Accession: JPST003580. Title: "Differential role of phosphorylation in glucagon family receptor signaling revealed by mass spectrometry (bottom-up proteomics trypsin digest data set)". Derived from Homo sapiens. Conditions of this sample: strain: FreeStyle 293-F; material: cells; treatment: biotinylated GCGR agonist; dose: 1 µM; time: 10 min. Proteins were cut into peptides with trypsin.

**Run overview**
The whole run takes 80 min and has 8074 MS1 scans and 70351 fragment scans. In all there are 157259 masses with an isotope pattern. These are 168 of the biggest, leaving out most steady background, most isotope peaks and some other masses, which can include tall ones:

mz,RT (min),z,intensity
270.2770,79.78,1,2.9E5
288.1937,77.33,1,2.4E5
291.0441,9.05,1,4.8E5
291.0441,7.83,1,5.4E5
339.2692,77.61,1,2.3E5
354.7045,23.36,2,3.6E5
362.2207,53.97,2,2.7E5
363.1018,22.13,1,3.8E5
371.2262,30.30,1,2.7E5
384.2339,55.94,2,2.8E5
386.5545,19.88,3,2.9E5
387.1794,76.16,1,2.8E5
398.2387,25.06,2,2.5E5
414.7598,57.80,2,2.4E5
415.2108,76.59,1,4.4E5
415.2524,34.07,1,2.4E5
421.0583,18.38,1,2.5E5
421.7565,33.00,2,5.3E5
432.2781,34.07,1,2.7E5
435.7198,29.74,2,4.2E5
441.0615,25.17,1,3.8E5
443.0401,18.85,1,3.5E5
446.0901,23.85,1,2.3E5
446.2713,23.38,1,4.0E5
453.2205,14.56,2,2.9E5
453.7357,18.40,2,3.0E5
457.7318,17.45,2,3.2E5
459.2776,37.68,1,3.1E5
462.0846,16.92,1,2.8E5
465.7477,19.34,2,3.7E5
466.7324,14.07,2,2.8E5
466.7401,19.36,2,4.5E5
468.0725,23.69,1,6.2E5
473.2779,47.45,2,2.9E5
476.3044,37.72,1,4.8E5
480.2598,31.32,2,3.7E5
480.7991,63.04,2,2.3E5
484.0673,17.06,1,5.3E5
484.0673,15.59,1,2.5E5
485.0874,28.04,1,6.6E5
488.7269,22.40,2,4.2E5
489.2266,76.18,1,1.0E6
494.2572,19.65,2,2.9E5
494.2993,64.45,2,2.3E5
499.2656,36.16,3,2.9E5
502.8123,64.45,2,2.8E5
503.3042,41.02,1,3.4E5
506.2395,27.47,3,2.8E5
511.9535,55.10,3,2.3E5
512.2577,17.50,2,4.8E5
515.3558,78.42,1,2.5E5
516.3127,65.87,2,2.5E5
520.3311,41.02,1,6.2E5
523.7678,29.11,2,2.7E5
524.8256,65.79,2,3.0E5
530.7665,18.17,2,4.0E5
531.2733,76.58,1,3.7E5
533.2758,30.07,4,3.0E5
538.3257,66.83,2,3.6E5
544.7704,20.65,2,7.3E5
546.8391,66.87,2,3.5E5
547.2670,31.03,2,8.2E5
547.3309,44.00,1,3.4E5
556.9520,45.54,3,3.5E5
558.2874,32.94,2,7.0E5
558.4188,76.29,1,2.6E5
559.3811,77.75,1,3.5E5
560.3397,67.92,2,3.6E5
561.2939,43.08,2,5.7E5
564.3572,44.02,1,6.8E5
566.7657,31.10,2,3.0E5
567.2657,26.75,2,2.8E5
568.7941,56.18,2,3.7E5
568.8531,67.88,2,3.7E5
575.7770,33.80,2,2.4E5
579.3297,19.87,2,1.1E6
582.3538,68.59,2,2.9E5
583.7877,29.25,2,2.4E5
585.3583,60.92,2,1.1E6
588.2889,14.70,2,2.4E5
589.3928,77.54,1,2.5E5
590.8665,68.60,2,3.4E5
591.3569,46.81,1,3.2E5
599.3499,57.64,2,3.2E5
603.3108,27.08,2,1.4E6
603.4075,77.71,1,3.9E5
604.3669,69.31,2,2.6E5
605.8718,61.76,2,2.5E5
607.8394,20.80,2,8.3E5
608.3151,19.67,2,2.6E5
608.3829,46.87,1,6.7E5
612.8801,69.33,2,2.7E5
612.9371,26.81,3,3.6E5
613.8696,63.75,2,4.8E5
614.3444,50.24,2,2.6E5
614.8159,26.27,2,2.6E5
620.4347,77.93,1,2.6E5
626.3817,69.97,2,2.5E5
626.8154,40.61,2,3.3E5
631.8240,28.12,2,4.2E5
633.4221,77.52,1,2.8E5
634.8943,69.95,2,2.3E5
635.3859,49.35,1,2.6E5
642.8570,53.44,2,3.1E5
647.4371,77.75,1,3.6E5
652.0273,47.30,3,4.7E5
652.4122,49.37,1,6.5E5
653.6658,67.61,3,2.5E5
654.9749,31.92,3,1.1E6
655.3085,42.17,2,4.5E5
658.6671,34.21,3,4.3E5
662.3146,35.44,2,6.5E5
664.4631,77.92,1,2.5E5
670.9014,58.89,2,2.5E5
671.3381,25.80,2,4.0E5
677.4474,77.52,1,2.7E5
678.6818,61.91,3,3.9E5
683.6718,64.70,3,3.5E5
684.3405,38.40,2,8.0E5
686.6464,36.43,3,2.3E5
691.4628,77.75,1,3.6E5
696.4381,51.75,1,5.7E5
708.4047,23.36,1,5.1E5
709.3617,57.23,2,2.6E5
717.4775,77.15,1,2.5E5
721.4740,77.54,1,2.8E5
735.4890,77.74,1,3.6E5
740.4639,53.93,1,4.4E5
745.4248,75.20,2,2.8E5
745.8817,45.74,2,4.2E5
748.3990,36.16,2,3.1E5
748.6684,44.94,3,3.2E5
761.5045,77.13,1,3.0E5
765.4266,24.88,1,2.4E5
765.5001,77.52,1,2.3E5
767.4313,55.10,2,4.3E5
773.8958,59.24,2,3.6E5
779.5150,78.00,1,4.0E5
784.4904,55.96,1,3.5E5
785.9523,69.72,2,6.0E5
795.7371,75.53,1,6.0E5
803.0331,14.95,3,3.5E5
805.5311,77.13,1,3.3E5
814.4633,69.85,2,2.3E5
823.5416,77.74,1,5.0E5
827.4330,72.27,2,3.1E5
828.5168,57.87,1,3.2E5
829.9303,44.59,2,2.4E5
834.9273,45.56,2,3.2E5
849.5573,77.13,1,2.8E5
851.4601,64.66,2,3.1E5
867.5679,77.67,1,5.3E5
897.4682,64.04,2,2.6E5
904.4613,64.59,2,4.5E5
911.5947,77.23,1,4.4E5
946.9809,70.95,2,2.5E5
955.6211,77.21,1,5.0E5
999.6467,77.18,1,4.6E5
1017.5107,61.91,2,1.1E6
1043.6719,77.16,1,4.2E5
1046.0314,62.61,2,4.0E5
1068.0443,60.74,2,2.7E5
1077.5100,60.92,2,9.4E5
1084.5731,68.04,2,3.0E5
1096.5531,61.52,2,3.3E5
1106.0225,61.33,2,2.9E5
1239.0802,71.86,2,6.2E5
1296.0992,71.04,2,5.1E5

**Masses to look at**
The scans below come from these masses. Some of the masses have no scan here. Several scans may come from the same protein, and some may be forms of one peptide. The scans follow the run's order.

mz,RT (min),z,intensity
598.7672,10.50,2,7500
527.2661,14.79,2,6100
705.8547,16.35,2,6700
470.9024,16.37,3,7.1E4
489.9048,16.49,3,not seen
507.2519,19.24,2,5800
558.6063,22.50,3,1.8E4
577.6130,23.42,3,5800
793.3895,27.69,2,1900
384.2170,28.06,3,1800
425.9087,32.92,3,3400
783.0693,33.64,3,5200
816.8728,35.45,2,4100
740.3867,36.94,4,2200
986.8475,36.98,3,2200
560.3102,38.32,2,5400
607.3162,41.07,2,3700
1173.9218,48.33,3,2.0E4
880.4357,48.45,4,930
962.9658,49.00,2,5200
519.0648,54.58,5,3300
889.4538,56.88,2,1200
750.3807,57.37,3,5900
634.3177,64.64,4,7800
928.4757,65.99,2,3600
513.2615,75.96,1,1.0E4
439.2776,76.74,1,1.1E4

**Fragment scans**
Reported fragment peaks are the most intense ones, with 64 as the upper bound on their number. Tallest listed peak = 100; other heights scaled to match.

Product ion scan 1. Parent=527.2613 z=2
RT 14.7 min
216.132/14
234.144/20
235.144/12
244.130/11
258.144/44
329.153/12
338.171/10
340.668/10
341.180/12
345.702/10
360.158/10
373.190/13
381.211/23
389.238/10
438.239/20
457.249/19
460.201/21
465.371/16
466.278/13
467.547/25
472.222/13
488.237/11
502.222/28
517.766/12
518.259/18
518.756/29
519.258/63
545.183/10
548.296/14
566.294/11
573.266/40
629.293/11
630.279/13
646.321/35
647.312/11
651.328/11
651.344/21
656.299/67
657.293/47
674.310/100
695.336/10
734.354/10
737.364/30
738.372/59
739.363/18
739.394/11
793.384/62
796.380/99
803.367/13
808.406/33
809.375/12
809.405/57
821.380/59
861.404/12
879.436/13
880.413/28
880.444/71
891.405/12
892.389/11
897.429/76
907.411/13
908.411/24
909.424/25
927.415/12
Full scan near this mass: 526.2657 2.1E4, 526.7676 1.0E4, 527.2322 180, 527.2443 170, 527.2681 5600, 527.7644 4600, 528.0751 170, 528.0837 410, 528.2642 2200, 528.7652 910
Best candidate: [Carbamidomethyl]-VTTEQYQK
Confidence: fair, 70%
Protein: MICOS complex subunit MIC19 (CHCHD3, Q9NX63), if the peptide is right
What each peak is: 438.239 is y3+, 566.294 is y4+, 695.336 is y5+, 796.380 is y6+, 897.429 is y7+, 258.144 is b2+, 488.237 is b4+, 907.411 is b7+, 879.436 is y7-H2O+, 880.413 is y7-NH3+, 341.180 is b3-H2O+, 518.259 is precursor-H2O++, 518.756 is precursor-NH3++, 460.201 is internal TTEQ

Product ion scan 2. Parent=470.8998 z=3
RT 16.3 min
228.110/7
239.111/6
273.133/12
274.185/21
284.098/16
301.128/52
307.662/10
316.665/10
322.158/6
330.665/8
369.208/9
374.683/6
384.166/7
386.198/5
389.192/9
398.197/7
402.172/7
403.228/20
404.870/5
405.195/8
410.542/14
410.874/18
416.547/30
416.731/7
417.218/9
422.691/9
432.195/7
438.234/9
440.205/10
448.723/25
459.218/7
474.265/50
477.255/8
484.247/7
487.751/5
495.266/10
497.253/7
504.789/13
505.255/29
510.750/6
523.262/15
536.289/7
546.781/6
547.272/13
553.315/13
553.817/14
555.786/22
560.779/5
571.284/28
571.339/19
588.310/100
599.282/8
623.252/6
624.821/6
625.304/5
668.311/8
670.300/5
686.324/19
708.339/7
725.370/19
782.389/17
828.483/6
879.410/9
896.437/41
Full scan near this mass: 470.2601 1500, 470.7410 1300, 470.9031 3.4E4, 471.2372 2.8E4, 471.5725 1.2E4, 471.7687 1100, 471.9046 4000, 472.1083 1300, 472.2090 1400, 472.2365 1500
Best candidate: YHTINGHNAEVR
Confidence: firm, 99%
Protein: Heterogeneous nuclear ribonucleoproteins A2/B1 (HNRNPA2B1, P22626)
What each peak is: 274.185 is y2+, 403.228 is y3+, 474.265 is y4+, 588.310 is y5+, 725.370 is y6+, 782.389 is y7+, 896.437 is y8+, 448.723 is y8++, 505.255 is y9++, 555.786 is y10++, 416.547 is y11+++, 301.128 is b2+, 402.172 is b3+, 686.324 is b6+, 386.198 is y3-NH3+, 571.284 is y5-NH3+, 708.339 is y6-NH3+, 879.410 is y8-NH3+, 440.205 is y8-NH3++, 546.781 is y10-H2O++, 547.272 is y10-NH3++, 384.166 is b3-H2O+, 497.253 is b4-H2O+, 668.311 is b6-H2O+, 273.133 is a2+

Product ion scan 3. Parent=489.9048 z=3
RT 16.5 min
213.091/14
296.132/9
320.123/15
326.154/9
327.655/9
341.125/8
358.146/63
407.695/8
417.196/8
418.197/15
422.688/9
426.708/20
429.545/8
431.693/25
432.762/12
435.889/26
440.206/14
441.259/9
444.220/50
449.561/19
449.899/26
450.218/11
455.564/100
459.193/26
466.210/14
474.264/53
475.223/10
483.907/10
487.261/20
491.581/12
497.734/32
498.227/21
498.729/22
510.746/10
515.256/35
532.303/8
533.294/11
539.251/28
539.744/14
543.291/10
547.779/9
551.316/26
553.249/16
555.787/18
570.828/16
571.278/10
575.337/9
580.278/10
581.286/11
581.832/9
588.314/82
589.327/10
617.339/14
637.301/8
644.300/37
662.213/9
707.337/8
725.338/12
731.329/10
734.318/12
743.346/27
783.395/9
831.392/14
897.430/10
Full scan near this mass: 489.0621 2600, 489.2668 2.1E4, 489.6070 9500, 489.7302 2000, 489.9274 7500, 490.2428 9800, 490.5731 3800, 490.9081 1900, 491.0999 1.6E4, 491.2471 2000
Best candidate: YH[Carbamidomethyl]TINGHNAEVR
Confidence: speculative, 25%
Close rivals: [Carbamidomethyl]-YHTINGHNAEVR - speculative, 15%
Protein: Heterogeneous nuclear ribonucleoproteins A2/B1 (HNRNPA2B1, P22626), if the peptide is right
What each peak is (top candidate): 474.264 is y4+, 588.314 is y5+, 555.787 is y10++, 358.146 is b2+, 459.193 is b3+, 743.346 is b6+, 497.734 is b8++, 571.278 is y5-NH3+, 440.206 is y8-NH3++, 725.338 is b6-H2O+, 483.907 is precursor-H2O+++

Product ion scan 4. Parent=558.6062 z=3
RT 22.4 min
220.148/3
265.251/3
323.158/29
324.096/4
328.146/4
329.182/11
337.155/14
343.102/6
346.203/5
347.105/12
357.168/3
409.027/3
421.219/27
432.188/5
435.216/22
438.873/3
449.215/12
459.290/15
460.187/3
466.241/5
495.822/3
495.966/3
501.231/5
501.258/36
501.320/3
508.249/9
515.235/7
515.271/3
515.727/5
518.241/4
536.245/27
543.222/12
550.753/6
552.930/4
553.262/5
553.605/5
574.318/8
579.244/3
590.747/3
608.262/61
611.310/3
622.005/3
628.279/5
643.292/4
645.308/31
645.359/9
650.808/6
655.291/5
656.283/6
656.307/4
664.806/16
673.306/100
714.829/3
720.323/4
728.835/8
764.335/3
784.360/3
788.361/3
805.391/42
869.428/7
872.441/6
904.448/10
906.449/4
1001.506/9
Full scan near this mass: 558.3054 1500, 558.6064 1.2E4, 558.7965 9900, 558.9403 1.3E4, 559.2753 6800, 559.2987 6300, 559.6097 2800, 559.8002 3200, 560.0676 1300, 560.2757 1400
Best candidate: RYESHPVC[Carbamidomethyl]ADLQAK
Confidence: firm, 99%
Protein: MICOS complex subunit MIC19 (CHCHD3, Q9NX63)
What each peak is: 346.203 is y3+, 459.290 is y4+, 574.318 is y5+, 645.359 is y6+, 805.391 is y7+, 904.448 is y8+, 1001.506 is y9+, 501.258 is y9++, 449.215 is b3+, 536.245 is b4+, 673.306 is b5+, 337.155 is b5++, 869.428 is b7+, 435.216 is b7++, 515.235 is b8++, 550.753 is b9++, 608.262 is b10++, 664.806 is b11++, 728.835 is b12++, 329.182 is y3-NH3+, 788.361 is y7-NH3+, 432.188 is b3-NH3+, 518.241 is b4-H2O+, 655.291 is b5-H2O+, 656.283 is b5-NH3+, 328.146 is b5-H2O++, 720.323 is b12-NH3++, 421.219 is a3+, 508.249 is a4+, 645.308 is a5+, 552.930 is precursor-NH3+++, 460.187 is internal C[Carbamidomethyl]ADL, 543.222 is internal PVC[Carbamidomethyl]AD, 656.307 is internal PVC[Carbamidomethyl]ADL, 553.262 is precursor-NH3+++ 13C

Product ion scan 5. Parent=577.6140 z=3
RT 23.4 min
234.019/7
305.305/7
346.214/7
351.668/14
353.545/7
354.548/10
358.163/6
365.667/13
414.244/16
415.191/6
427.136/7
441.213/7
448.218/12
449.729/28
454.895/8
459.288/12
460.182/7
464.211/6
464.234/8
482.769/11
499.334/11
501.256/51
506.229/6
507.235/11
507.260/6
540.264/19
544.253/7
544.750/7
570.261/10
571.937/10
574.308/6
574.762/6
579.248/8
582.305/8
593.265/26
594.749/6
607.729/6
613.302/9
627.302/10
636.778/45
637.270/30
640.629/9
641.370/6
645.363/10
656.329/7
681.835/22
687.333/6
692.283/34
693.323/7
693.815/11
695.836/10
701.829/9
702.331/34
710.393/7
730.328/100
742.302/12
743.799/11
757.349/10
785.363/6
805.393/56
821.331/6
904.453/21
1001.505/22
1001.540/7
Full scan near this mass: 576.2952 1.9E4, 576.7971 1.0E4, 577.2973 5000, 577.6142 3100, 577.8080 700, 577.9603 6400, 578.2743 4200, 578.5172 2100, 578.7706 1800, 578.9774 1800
Compared with scan 4, the neutral mass is about 57.02 Da heavier. Shared peaks include scan 4's y4+, y5+, y6+, y7+, y8+, y9+ and y9++. Moved by the same mass, divided by the ion's charge: scan 4's b3+ to 506.229, b4+ to 593.265, b5+ to 730.328, b5++ to 365.667, b10++ to 636.778.
Best candidate: [Carbamidomethyl]-RYESHPVC[Carbamidomethyl]ADLQAK
Confidence: fair, 65%
Close rivals: RYE[Carbamidomethyl]SHPVC[Carbamidomethyl]ADLQAK - speculative, 5%
Protein: MICOS complex subunit MIC19 (CHCHD3, Q9NX63), if the peptide is right
What each peak is (top candidate): 346.214 is y3+, 459.288 is y4+, 574.308 is y5+, 645.363 is y6+, 805.393 is y7+, 904.453 is y8+, 1001.505 is y9+, 501.256 is y9++, 613.302 is y11++, 506.229 is b3+, 593.265 is b4+, 730.328 is b5+, 365.667 is b5++, 636.778 is b10++, 693.323 is b11++, 757.349 is b12++, 570.261 is b9-H2O++, 702.331 is a5+, 571.937 is precursor-NH3+++, 460.182 is internal C[Carbamidomethyl]ADL

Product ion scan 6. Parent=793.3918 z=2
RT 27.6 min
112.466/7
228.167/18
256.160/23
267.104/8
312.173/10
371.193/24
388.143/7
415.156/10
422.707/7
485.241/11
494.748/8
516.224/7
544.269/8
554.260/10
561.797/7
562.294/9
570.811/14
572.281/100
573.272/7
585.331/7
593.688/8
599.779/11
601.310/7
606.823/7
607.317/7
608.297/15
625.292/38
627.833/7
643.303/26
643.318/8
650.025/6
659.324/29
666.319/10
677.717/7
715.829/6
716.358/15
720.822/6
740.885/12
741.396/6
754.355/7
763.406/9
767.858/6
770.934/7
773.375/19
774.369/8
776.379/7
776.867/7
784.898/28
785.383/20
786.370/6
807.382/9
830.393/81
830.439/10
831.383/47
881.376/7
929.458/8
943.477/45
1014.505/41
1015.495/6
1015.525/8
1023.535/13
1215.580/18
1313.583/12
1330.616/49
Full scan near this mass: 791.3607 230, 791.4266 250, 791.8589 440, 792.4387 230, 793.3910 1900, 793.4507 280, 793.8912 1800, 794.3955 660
Best candidate: [Carbamidomethyl]-VVDNSALGNSPYHR
Confidence: fair, 70%
Protein: Large ribosomal subunit protein uL14m (MRPL14, Q6P1L8), if the peptide is right
What each peak is: 312.173 is y2+, 659.324 is y5+, 773.375 is y6+, 830.393 is y7+, 943.477 is y8+, 1215.580 is y11+, 608.297 is y11++, 1330.616 is y12+, 256.160 is b2+, 371.193 is b3+, 485.241 is b4+, 643.303 is b6+, 1014.505 is b10+, 599.779 is y11-NH3++, 1313.583 is y12-NH3+, 554.260 is b5-H2O+, 625.292 is b6-H2O+, 228.167 is a2+

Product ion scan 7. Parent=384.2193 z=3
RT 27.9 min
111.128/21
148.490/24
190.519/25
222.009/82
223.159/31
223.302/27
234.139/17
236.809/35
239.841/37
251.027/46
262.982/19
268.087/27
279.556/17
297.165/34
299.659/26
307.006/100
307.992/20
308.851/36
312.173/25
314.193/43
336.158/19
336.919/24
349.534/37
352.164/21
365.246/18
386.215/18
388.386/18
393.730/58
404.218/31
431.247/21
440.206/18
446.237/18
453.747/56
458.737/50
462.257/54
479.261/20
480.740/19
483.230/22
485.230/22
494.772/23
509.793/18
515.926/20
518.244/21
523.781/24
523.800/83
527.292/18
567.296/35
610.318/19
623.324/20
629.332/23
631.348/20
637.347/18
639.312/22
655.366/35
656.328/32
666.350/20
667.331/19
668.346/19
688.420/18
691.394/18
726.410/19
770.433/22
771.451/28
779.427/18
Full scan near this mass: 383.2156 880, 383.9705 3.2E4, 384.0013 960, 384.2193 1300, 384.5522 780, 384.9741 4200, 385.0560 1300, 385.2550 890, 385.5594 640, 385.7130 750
Best candidate: no peptide assigned

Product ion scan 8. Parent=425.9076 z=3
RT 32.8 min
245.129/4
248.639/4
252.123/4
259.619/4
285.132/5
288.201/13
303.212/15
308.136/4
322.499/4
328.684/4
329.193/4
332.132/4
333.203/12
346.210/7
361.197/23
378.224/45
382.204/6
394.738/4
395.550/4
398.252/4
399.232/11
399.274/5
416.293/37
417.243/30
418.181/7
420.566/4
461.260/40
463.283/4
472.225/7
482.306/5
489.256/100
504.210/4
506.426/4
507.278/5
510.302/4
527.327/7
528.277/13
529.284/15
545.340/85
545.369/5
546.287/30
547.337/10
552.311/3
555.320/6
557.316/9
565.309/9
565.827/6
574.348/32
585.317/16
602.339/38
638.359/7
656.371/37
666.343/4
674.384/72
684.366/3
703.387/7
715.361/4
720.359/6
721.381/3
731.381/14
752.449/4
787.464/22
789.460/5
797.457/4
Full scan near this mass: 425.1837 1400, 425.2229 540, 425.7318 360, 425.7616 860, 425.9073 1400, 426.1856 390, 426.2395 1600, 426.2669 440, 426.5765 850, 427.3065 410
Best candidate: [Carbamidomethyl]-RFQLEELRK
Confidence: fair, 70%
Protein: Ataxin-2-like protein (ATXN2L, Q8WWM7), if the peptide is right
What each peak is: 303.212 is y2+, 416.293 is y3+, 545.340 is y4+, 674.384 is y5+, 787.464 is y6+, 361.197 is b2+, 489.256 is b3+, 245.129 is b3++, 602.339 is b4+, 731.381 is b5+, 565.309 is b8++, 399.274 is y3-NH3+, 527.327 is y4-H2O+, 656.371 is y5-H2O+, 472.225 is b3-NH3+, 585.317 is b4-NH3+, 333.203 is a2+, 461.260 is a3+, 574.348 is a4+, 703.387 is a5+, 638.359 is precursor++, 399.232 is internal ELR, 528.277 is internal EELR

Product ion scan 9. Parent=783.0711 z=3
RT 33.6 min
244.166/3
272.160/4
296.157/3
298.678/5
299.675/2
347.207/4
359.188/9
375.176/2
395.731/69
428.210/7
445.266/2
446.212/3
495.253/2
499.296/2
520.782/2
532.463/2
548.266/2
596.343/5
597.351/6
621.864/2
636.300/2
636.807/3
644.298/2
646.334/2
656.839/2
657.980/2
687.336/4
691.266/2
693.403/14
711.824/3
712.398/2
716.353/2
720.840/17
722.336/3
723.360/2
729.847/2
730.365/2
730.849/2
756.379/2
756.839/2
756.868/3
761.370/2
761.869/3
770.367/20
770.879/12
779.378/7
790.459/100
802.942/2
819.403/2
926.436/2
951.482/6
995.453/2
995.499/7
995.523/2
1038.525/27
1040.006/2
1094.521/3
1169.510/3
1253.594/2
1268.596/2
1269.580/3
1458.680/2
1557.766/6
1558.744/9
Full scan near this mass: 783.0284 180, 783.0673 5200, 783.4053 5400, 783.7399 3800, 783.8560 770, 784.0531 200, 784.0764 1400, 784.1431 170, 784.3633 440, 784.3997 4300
Best candidate: [Carbamidomethyl]-TLSSPSNRPSGETSVPPPPAVGR
Confidence: speculative, 30%
Protein: Ataxin-2-like protein (ATXN2L, Q8WWM7), if the peptide is right
What each peak is: 499.296 is y5+, 596.343 is y6+, 298.678 is y6++, 693.403 is y7+, 347.207 is y7++, 790.459 is y8+, 395.731 is y8++, 445.266 is y9++, 951.482 is y19++, 1038.525 is y21++, 272.160 is b2+, 359.188 is b3+, 1458.680 is b14+, 729.847 is b14++, 1557.766 is b15+, 779.378 is b15++, 428.210 is b4-H2O+, 1253.594 is b12-NH3+, 720.840 is b14-H2O++, 770.367 is b15-H2O++, 819.403 is b16-NH3++, 244.166 is a2+

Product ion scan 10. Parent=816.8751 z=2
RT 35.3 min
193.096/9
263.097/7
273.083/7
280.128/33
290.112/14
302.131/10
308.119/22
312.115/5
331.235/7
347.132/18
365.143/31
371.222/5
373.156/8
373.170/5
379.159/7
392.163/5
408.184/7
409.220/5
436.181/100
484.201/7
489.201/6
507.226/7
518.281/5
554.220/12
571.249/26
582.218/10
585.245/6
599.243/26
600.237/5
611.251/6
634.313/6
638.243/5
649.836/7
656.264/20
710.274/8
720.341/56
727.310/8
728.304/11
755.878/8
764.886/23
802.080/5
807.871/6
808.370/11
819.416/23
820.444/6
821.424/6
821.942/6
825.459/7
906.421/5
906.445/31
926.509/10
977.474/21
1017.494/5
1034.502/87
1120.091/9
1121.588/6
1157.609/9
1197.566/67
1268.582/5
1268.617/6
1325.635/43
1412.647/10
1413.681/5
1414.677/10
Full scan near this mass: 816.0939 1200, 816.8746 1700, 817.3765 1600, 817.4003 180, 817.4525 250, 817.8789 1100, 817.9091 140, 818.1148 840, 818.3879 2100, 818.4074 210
Best candidate: [Carbamidomethyl]-YSGAYGASVSDEELK
Confidence: good, 85%
Protein: MICOS complex subunit MIC19 (CHCHD3, Q9NX63)
What each peak is: 518.281 is y4+, 720.341 is y6+, 819.416 is y7+, 906.445 is y8+, 977.474 is y9+, 1034.502 is y10+, 1197.566 is y11+, 1268.617 is y12+, 1325.635 is y13+, 1412.647 is y14+, 308.119 is b2+, 365.143 is b3+, 436.181 is b4+, 599.243 is b5+, 656.264 is b6+, 727.310 is b7+, 371.222 is y3-H2O+, 290.112 is b2-H2O+, 347.132 is b3-H2O+, 193.096 is a1+, 280.128 is a2+, 408.184 is a4+, 571.249 is a5+, 807.871 is precursor-H2O++, 808.370 is precursor-NH3++, 379.159 is internal SGAY

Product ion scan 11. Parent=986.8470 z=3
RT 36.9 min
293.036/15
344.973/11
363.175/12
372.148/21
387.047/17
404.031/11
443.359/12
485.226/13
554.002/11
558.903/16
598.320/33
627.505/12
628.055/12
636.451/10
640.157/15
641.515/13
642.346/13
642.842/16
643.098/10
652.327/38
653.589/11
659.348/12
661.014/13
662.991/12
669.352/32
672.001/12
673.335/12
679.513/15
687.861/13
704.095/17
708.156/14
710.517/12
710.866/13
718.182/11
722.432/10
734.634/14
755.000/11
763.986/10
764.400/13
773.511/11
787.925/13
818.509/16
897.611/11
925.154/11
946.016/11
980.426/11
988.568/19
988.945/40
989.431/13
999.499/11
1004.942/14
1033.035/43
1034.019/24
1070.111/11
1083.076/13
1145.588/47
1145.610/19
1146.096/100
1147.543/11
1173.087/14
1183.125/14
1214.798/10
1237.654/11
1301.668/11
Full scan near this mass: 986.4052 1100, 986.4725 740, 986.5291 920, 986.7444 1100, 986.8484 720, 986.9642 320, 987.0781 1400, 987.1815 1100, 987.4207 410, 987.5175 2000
Best candidate: [Carbamidomethyl]-GAEGILAPQPPPPQQHQERPGAAAIGSAR
Confidence: speculative, 25%
Close rivals: GAE[Carbamidomethyl]GILAPQPPPPQQHQERPGAAAIGSAR - speculative, 5%
Protein: Ataxin-2-like protein (ATXN2L, Q8WWM7), if the peptide is right
What each peak is (top candidate): 642.346 is y13++, 710.866 is y14++, 1033.035 is y20++, 1145.588 is y22++, 1237.654 is y24++, 925.154 is y27+++, 372.148 is b4+, 485.226 is b5+, 598.320 is b6+, 669.352 is b7+, 642.842 is y13++ 13C, 1146.096 is y22++ 13C

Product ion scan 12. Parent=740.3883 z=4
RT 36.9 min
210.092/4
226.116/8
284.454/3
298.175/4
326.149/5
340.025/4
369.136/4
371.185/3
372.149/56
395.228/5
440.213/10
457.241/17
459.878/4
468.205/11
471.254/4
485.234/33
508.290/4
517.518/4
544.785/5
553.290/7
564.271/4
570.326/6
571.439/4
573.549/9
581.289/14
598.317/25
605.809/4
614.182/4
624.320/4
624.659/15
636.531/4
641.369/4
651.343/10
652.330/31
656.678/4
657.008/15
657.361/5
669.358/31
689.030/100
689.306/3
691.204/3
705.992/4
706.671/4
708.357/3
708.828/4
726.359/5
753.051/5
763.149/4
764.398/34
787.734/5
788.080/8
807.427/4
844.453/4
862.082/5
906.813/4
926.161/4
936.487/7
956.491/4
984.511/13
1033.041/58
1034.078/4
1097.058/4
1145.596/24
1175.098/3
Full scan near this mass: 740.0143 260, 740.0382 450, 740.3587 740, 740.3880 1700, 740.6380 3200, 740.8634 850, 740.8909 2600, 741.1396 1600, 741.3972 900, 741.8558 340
Best candidate: [Carbamidomethyl]-GAEGILAPQPPPPQQHQERPGAAAIGSAR
Confidence: speculative, 35%
Protein: Ataxin-2-like protein (ATXN2L, Q8WWM7), if the peptide is right
What each peak is: 624.320 is y18+++, 984.511 is y19++, 656.678 is y19+++, 1033.041 is y20++, 689.030 is y20+++, 1097.058 is y21++, 1145.596 is y22++, 787.734 is y23+++, 372.149 is b4+, 485.234 is b5+, 598.317 is b6+, 669.358 is b7+, 651.343 is b7-H2O+, 457.241 is a5+, 570.326 is a6+, 226.116 is internal PQ

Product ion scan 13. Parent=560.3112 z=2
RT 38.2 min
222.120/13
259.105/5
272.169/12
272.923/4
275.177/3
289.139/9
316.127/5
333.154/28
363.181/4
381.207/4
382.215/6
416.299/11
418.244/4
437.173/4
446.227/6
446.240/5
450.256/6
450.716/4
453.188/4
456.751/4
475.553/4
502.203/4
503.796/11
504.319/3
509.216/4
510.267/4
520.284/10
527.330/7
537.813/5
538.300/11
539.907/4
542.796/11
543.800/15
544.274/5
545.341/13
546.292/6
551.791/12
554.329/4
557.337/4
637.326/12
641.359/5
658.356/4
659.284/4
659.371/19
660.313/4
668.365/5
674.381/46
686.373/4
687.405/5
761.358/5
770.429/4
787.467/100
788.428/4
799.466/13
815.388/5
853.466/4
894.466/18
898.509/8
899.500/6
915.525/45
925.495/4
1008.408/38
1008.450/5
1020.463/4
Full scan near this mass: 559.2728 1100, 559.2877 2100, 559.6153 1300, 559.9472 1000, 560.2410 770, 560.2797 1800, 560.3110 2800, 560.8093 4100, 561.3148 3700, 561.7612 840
Best candidate: [Carbamidomethyl]-FQLEELRK
Confidence: fair, 80%
Protein: Ataxin-2-like protein (ATXN2L, Q8WWM7), if the peptide is right
What each peak is: 416.299 is y3+, 545.341 is y4+, 674.381 is y5+, 787.467 is y6+, 915.525 is y7+, 333.154 is b2+, 446.240 is b3+, 527.330 is y4-H2O+, 316.127 is b2-NH3+, 418.244 is a3+

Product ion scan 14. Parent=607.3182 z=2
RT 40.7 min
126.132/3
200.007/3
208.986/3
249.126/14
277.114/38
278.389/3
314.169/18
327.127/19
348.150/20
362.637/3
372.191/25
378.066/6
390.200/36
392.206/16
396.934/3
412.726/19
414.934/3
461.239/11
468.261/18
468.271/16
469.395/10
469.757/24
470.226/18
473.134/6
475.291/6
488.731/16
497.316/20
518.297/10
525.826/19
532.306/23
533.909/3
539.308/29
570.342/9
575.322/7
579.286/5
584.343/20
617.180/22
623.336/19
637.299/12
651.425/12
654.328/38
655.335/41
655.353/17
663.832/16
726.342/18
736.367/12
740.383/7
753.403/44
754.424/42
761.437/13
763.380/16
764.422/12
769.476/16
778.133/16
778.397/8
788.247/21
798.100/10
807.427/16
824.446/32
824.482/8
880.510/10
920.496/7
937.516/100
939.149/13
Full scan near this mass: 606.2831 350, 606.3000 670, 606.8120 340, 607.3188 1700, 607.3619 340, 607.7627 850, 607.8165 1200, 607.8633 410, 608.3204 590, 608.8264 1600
Best candidate: FELAVDAVH[Carbamidomethyl]R
Confidence: fair, 70%
Protein: Ataxin-2-like protein (ATXN2L, Q8WWM7), if the peptide is right
What each peak is: 468.271 is y3+, 539.308 is y4+, 654.328 is y5+, 753.403 is y6+, 824.446 is y7+, 412.726 is y7++, 937.516 is y8+, 277.114 is b2+, 390.200 is b3+, 461.239 is b4+, 637.299 is y5-NH3+, 736.367 is y6-NH3+, 920.496 is y8-NH3+, 372.191 is b3-H2O+, 249.126 is a2+

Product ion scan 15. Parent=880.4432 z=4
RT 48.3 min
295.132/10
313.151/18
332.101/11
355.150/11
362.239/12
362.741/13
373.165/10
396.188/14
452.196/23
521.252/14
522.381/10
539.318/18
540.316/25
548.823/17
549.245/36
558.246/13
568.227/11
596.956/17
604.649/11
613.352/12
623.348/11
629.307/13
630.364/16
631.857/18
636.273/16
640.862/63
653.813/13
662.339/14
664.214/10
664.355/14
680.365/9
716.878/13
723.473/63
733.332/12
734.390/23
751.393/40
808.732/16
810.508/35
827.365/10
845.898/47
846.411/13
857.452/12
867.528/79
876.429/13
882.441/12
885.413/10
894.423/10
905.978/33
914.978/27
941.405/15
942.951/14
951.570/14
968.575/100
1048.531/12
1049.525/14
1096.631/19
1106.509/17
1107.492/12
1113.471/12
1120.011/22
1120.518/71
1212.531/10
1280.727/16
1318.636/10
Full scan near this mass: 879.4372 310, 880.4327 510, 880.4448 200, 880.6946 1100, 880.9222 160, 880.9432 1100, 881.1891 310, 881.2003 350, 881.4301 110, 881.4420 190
Best candidate: EDKPPLAPSGGTEGPEQPPPPC[Carbamidomethyl]PSQTGSPPVGLIK
Confidence: good, 90%
Protein: Ataxin-2-like protein (ATXN2L, Q8WWM7)
What each peak is: 723.473 is y7+, 362.239 is y7++, 810.508 is y8+, 867.528 is y9+, 968.575 is y10+, 1096.631 is y11+, 548.823 is y11++, 1280.727 is y13+, 640.862 is y13++, 914.978 is y18++, 373.165 is b3+, 680.365 is b6+, 751.393 is b7+, 1049.525 is b11+, 845.898 is b17++, 894.423 is b18++, 942.951 is b19++, 1120.011 is b22++, 540.316 is y11-NH3++, 631.857 is y13-H2O++, 857.452 is y17-H2O++, 905.978 is y18-H2O++, 662.339 is b6-H2O+, 1318.636 is b14-H2O+, 885.413 is b18-H2O++, 313.151 is internal PSQ, 452.196 is internal PPPC[Carbamidomethyl], 549.245 is internal PPPPC[Carbamidomethyl], 558.246 is internal PSQTGS

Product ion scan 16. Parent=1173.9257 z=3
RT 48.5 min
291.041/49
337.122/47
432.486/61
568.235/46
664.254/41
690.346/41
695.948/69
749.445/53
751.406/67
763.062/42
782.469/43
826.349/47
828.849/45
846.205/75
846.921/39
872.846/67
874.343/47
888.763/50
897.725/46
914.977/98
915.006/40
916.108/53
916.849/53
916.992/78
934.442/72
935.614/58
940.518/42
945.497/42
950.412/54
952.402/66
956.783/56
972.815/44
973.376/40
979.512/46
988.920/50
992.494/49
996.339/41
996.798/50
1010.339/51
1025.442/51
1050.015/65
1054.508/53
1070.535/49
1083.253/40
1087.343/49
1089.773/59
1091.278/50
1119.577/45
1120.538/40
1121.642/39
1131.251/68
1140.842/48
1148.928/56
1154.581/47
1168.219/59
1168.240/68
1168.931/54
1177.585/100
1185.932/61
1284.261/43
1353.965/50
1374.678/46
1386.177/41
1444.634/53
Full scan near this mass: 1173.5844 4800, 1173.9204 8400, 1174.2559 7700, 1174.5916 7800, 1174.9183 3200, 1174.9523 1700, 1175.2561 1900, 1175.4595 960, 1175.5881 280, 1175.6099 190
Best candidate: EDKPPLAPSGGTEGPEQPPPPC[Carbamidomethyl]PSQTGSPPVGLIK via the M+1 peak
Confidence: tentative, 40%
Protein: Ataxin-2-like protein (ATXN2L, Q8WWM7), if the peptide is right
What each peak is: 914.977 is y18++, 751.406 is b7+, 992.494 is b10+, 934.442 is b19-NH3++

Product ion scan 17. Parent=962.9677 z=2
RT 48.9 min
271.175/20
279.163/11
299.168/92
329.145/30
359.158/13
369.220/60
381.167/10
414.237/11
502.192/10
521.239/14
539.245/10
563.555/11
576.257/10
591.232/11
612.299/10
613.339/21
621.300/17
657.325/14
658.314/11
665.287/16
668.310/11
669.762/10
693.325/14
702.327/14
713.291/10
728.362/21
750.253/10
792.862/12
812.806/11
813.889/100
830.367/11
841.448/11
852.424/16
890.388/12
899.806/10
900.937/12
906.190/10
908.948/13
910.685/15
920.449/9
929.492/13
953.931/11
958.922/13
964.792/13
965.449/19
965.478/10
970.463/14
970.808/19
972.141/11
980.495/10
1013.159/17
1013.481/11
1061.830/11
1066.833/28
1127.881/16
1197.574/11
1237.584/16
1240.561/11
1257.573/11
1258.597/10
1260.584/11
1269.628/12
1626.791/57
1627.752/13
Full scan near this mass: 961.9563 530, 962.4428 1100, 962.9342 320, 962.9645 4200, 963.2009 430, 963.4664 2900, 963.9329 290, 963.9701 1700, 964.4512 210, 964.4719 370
Best candidate: [Carbamidomethyl]-LQPSSSPENSLDPFPPR
Confidence: tentative, 40%
Protein: Ataxin-2-like protein (ATXN2L, Q8WWM7), if the peptide is right
What each peak is: 369.220 is y3+, 613.339 is y5+, 728.362 is y6+, 841.448 is y7+, 1626.791 is y15+, 813.889 is y15++, 299.168 is b2+, 657.325 is b6+, 1197.574 is b11+, 271.175 is a2+

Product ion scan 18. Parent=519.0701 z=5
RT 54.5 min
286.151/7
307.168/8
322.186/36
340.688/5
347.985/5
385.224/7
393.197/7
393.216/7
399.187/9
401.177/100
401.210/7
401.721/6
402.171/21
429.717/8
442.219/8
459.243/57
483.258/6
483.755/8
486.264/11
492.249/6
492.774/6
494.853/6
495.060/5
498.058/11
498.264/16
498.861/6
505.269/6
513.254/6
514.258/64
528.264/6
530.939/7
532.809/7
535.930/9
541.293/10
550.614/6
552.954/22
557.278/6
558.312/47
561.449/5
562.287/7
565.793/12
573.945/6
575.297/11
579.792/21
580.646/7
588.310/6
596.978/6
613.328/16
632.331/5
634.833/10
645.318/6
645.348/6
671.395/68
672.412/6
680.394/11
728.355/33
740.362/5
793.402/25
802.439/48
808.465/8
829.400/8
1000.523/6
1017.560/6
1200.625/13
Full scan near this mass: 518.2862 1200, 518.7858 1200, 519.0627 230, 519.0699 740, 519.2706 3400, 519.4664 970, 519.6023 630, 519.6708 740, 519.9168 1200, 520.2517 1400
Best candidate: REDIVDTM[Carbamidomethyl]VFKPSDVMLVHFR
Confidence: fair, 65%
Close rivals: REDIVDTMVFK[Carbamidomethyl]PSDVMLVHFR - speculative, 10%
Protein: Ataxin-2-like protein (ATXN2L, Q8WWM7), if the peptide is right
What each peak is (top candidate): 322.186 is y2+, 459.243 is y3+, 558.312 is y4+, 671.395 is y5+, 802.439 is y6+, 401.721 is y6++, 1200.625 is y10+, 588.310 is y14+++, 286.151 is b2+, 401.177 is b3+, 514.258 is b4+, 613.328 is b5+, 307.168 is b5++, 728.355 is b6+, 829.400 is b7+, 442.219 is y3-NH3+, 541.293 is y4-NH3+, 486.264 is a4+, 399.187 is internal PSDV

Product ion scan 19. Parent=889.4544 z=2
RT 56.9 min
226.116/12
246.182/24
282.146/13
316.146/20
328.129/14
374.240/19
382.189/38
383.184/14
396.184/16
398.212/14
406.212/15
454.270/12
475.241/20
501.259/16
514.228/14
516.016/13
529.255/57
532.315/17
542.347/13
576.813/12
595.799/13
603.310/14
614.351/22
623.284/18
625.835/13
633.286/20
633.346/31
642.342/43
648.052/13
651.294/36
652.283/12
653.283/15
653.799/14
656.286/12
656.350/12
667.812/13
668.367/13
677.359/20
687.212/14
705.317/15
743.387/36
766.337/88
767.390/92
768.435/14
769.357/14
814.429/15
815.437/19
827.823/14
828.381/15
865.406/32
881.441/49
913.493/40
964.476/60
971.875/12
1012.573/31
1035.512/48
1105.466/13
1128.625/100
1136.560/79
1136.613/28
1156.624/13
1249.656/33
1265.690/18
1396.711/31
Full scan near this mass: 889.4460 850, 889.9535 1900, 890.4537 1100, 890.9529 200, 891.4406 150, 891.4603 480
Best candidate: MLHFLTAVVGSTC[Carbamidomethyl]DVK
Confidence: firm, 99%
Protein: Ataxin-2-like protein (ATXN2L, Q8WWM7)
What each peak is: 246.182 is y2+, 766.337 is y7+, 865.406 is y8+, 964.476 is y9+, 1035.512 is y10+, 1136.560 is y11+, 1249.656 is y12+, 1396.711 is y13+, 767.390 is y14++, 382.189 is b3+, 529.255 is b4+, 642.342 is b5+, 743.387 is b6+, 814.429 is b7+, 913.493 is b8+, 1012.573 is b9+, 1156.624 is b11+, 614.351 is a5+, 1128.625 is a11+

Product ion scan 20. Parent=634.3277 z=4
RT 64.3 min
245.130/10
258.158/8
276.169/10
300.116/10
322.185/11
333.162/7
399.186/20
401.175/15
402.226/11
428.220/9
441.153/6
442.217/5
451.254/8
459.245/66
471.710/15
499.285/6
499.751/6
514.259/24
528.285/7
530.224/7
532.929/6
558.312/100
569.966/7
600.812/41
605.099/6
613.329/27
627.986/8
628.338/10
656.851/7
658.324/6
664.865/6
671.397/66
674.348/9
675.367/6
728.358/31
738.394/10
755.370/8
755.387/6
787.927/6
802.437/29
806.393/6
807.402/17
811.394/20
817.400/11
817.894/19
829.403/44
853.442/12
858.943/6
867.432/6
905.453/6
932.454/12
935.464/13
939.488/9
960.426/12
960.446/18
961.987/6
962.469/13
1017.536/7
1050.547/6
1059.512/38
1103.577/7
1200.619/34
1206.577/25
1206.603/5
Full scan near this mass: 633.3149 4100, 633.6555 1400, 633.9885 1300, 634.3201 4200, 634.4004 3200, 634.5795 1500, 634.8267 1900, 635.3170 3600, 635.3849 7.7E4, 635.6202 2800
Best candidate: REDIVDTMVFKPSDVMLVHFR
Confidence: firm, 99%
Protein: Ataxin-2-like protein (ATXN2L, Q8WWM7)
What each peak is: 322.185 is y2+, 459.245 is y3+, 558.312 is y4+, 671.397 is y5+, 802.437 is y6+, 451.254 is y7++, 1103.577 is y9+, 1200.619 is y10+, 600.812 is y10++, 664.865 is y11++, 738.394 is y12++, 787.927 is y13++, 853.442 is y14++, 674.348 is y17+++, 401.175 is b3+, 514.259 is b4+, 613.329 is b5+, 728.358 is b6+, 829.403 is b7+, 960.446 is b8+, 1059.512 is b9+, 1206.577 is b10+, 817.400 is b14++, 932.454 is b16++, 442.217 is y3-NH3+, 811.394 is b7-H2O+, 258.158 is a2+, 245.130 is internal ML, 276.169 is internal FK, 300.116 is internal PSD, 399.186 is internal PSDV, 530.224 is internal PSDVM, 817.894 is b14++ 13C

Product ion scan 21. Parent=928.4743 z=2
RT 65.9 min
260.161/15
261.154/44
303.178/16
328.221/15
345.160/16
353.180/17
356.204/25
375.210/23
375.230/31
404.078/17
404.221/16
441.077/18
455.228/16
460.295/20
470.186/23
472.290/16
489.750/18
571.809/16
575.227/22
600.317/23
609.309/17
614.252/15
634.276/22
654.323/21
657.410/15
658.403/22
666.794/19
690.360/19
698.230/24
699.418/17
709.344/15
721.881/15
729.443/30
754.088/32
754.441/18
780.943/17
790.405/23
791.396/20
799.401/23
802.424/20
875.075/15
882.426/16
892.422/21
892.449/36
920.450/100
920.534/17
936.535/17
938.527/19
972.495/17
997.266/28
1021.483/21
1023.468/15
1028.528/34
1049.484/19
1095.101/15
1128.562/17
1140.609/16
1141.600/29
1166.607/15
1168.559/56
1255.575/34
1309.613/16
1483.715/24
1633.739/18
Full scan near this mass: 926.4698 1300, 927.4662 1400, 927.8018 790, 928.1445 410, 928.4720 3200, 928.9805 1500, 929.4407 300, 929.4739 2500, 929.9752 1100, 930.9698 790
Best candidate: LFIGGLSFETTE[Carbamidomethyl]ESLR
Confidence: speculative, 20%
Close rivals: LFIGGLSFETTEE[Carbamidomethyl]SLR - speculative, 20%
Protein: Heterogeneous nuclear ribonucleoproteins A2/B1 (HNRNPA2B1, P22626), if the peptide is right
What each peak is (top candidate): 375.230 is y3+, 791.396 is y6+, 892.449 is y7+, 1021.483 is y8+, 1168.559 is y9+, 1255.575 is y10+, 1166.607 is b11+

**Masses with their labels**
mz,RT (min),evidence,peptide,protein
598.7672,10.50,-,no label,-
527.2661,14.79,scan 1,[Carbamidomethyl]-VTTEQYQK (uncertain),"CHCHD3, if the peptide is right"
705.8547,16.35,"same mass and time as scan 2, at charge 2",YHTINGHNAEVR,HNRNPA2B1
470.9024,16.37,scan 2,YHTINGHNAEVR,HNRNPA2B1
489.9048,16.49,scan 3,YH[Carbamidomethyl]TINGHNAEVR (only a guess),"HNRNPA2B1, if the peptide is right"
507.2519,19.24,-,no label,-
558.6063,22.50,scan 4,RYESHPVC[Carbamidomethyl]ADLQAK,CHCHD3
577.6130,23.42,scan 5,[Carbamidomethyl]-RYESHPVC[Carbamidomethyl]ADLQAK (uncertain),"CHCHD3, if the peptide is right"
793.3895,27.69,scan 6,[Carbamidomethyl]-VVDNSALGNSPYHR (uncertain),"MRPL14, if the peptide is right"
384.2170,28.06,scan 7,no label,-
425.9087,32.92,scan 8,[Carbamidomethyl]-RFQLEELRK (uncertain),"ATXN2L, if the peptide is right"
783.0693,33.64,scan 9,[Carbamidomethyl]-TLSSPSNRPSGETSVPPPPAVGR (only a guess),"ATXN2L, if the peptide is right"
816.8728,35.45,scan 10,[Carbamidomethyl]-YSGAYGASVSDEELK,CHCHD3
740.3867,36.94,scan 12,[Carbamidomethyl]-GAEGILAPQPPPPQQHQERPGAAAIGSAR (only a guess),"ATXN2L, if the peptide is right"
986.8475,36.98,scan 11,[Carbamidomethyl]-GAEGILAPQPPPPQQHQERPGAAAIGSAR (only a guess),"ATXN2L, if the peptide is right"
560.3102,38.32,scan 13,[Carbamidomethyl]-FQLEELRK (uncertain),"ATXN2L, if the peptide is right"
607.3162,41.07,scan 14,FELAVDAVH[Carbamidomethyl]R (uncertain),"ATXN2L, if the peptide is right"
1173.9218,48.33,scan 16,EDKPPLAPSGGTEGPEQPPPPC[Carbamidomethyl]PSQTGSPPVGLIK via the M+1 peak (only a guess),"ATXN2L, if the peptide is right"
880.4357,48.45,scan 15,EDKPPLAPSGGTEGPEQPPPPC[Carbamidomethyl]PSQTGSPPVGLIK,ATXN2L
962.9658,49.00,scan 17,[Carbamidomethyl]-LQPSSSPENSLDPFPPR (only a guess),"ATXN2L, if the peptide is right"
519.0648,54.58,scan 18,REDIVDTM[Carbamidomethyl]VFKPSDVMLVHFR (uncertain),"ATXN2L, if the peptide is right"
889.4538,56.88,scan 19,MLHFLTAVVGSTC[Carbamidomethyl]DVK,ATXN2L
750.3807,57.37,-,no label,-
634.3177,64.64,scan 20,REDIVDTMVFKPSDVMLVHFR,ATXN2L
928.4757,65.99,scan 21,LFIGGLSFETTE[Carbamidomethyl]ESLR (only a guess),"HNRNPA2B1, if the peptide is right"
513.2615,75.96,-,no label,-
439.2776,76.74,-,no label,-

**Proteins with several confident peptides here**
- Scans 4 and 10: 2 peptides of MICOS complex subunit MIC19 (CHCHD3, Q9NX63). These scans cover residues 49-63 and 176-189 of its 227 residues. Scans 1 and 5 may belong here too.
- Scans 15, 19 and 20: 3 peptides of Ataxin-2-like protein (ATXN2L, Q8WWM7). These scans cover residues 123-138, 176-196 and 607-641 of its 1075 residues. Scans 8, 9, 11, 12, 13, 14, 16, 17 and 18 may belong here too.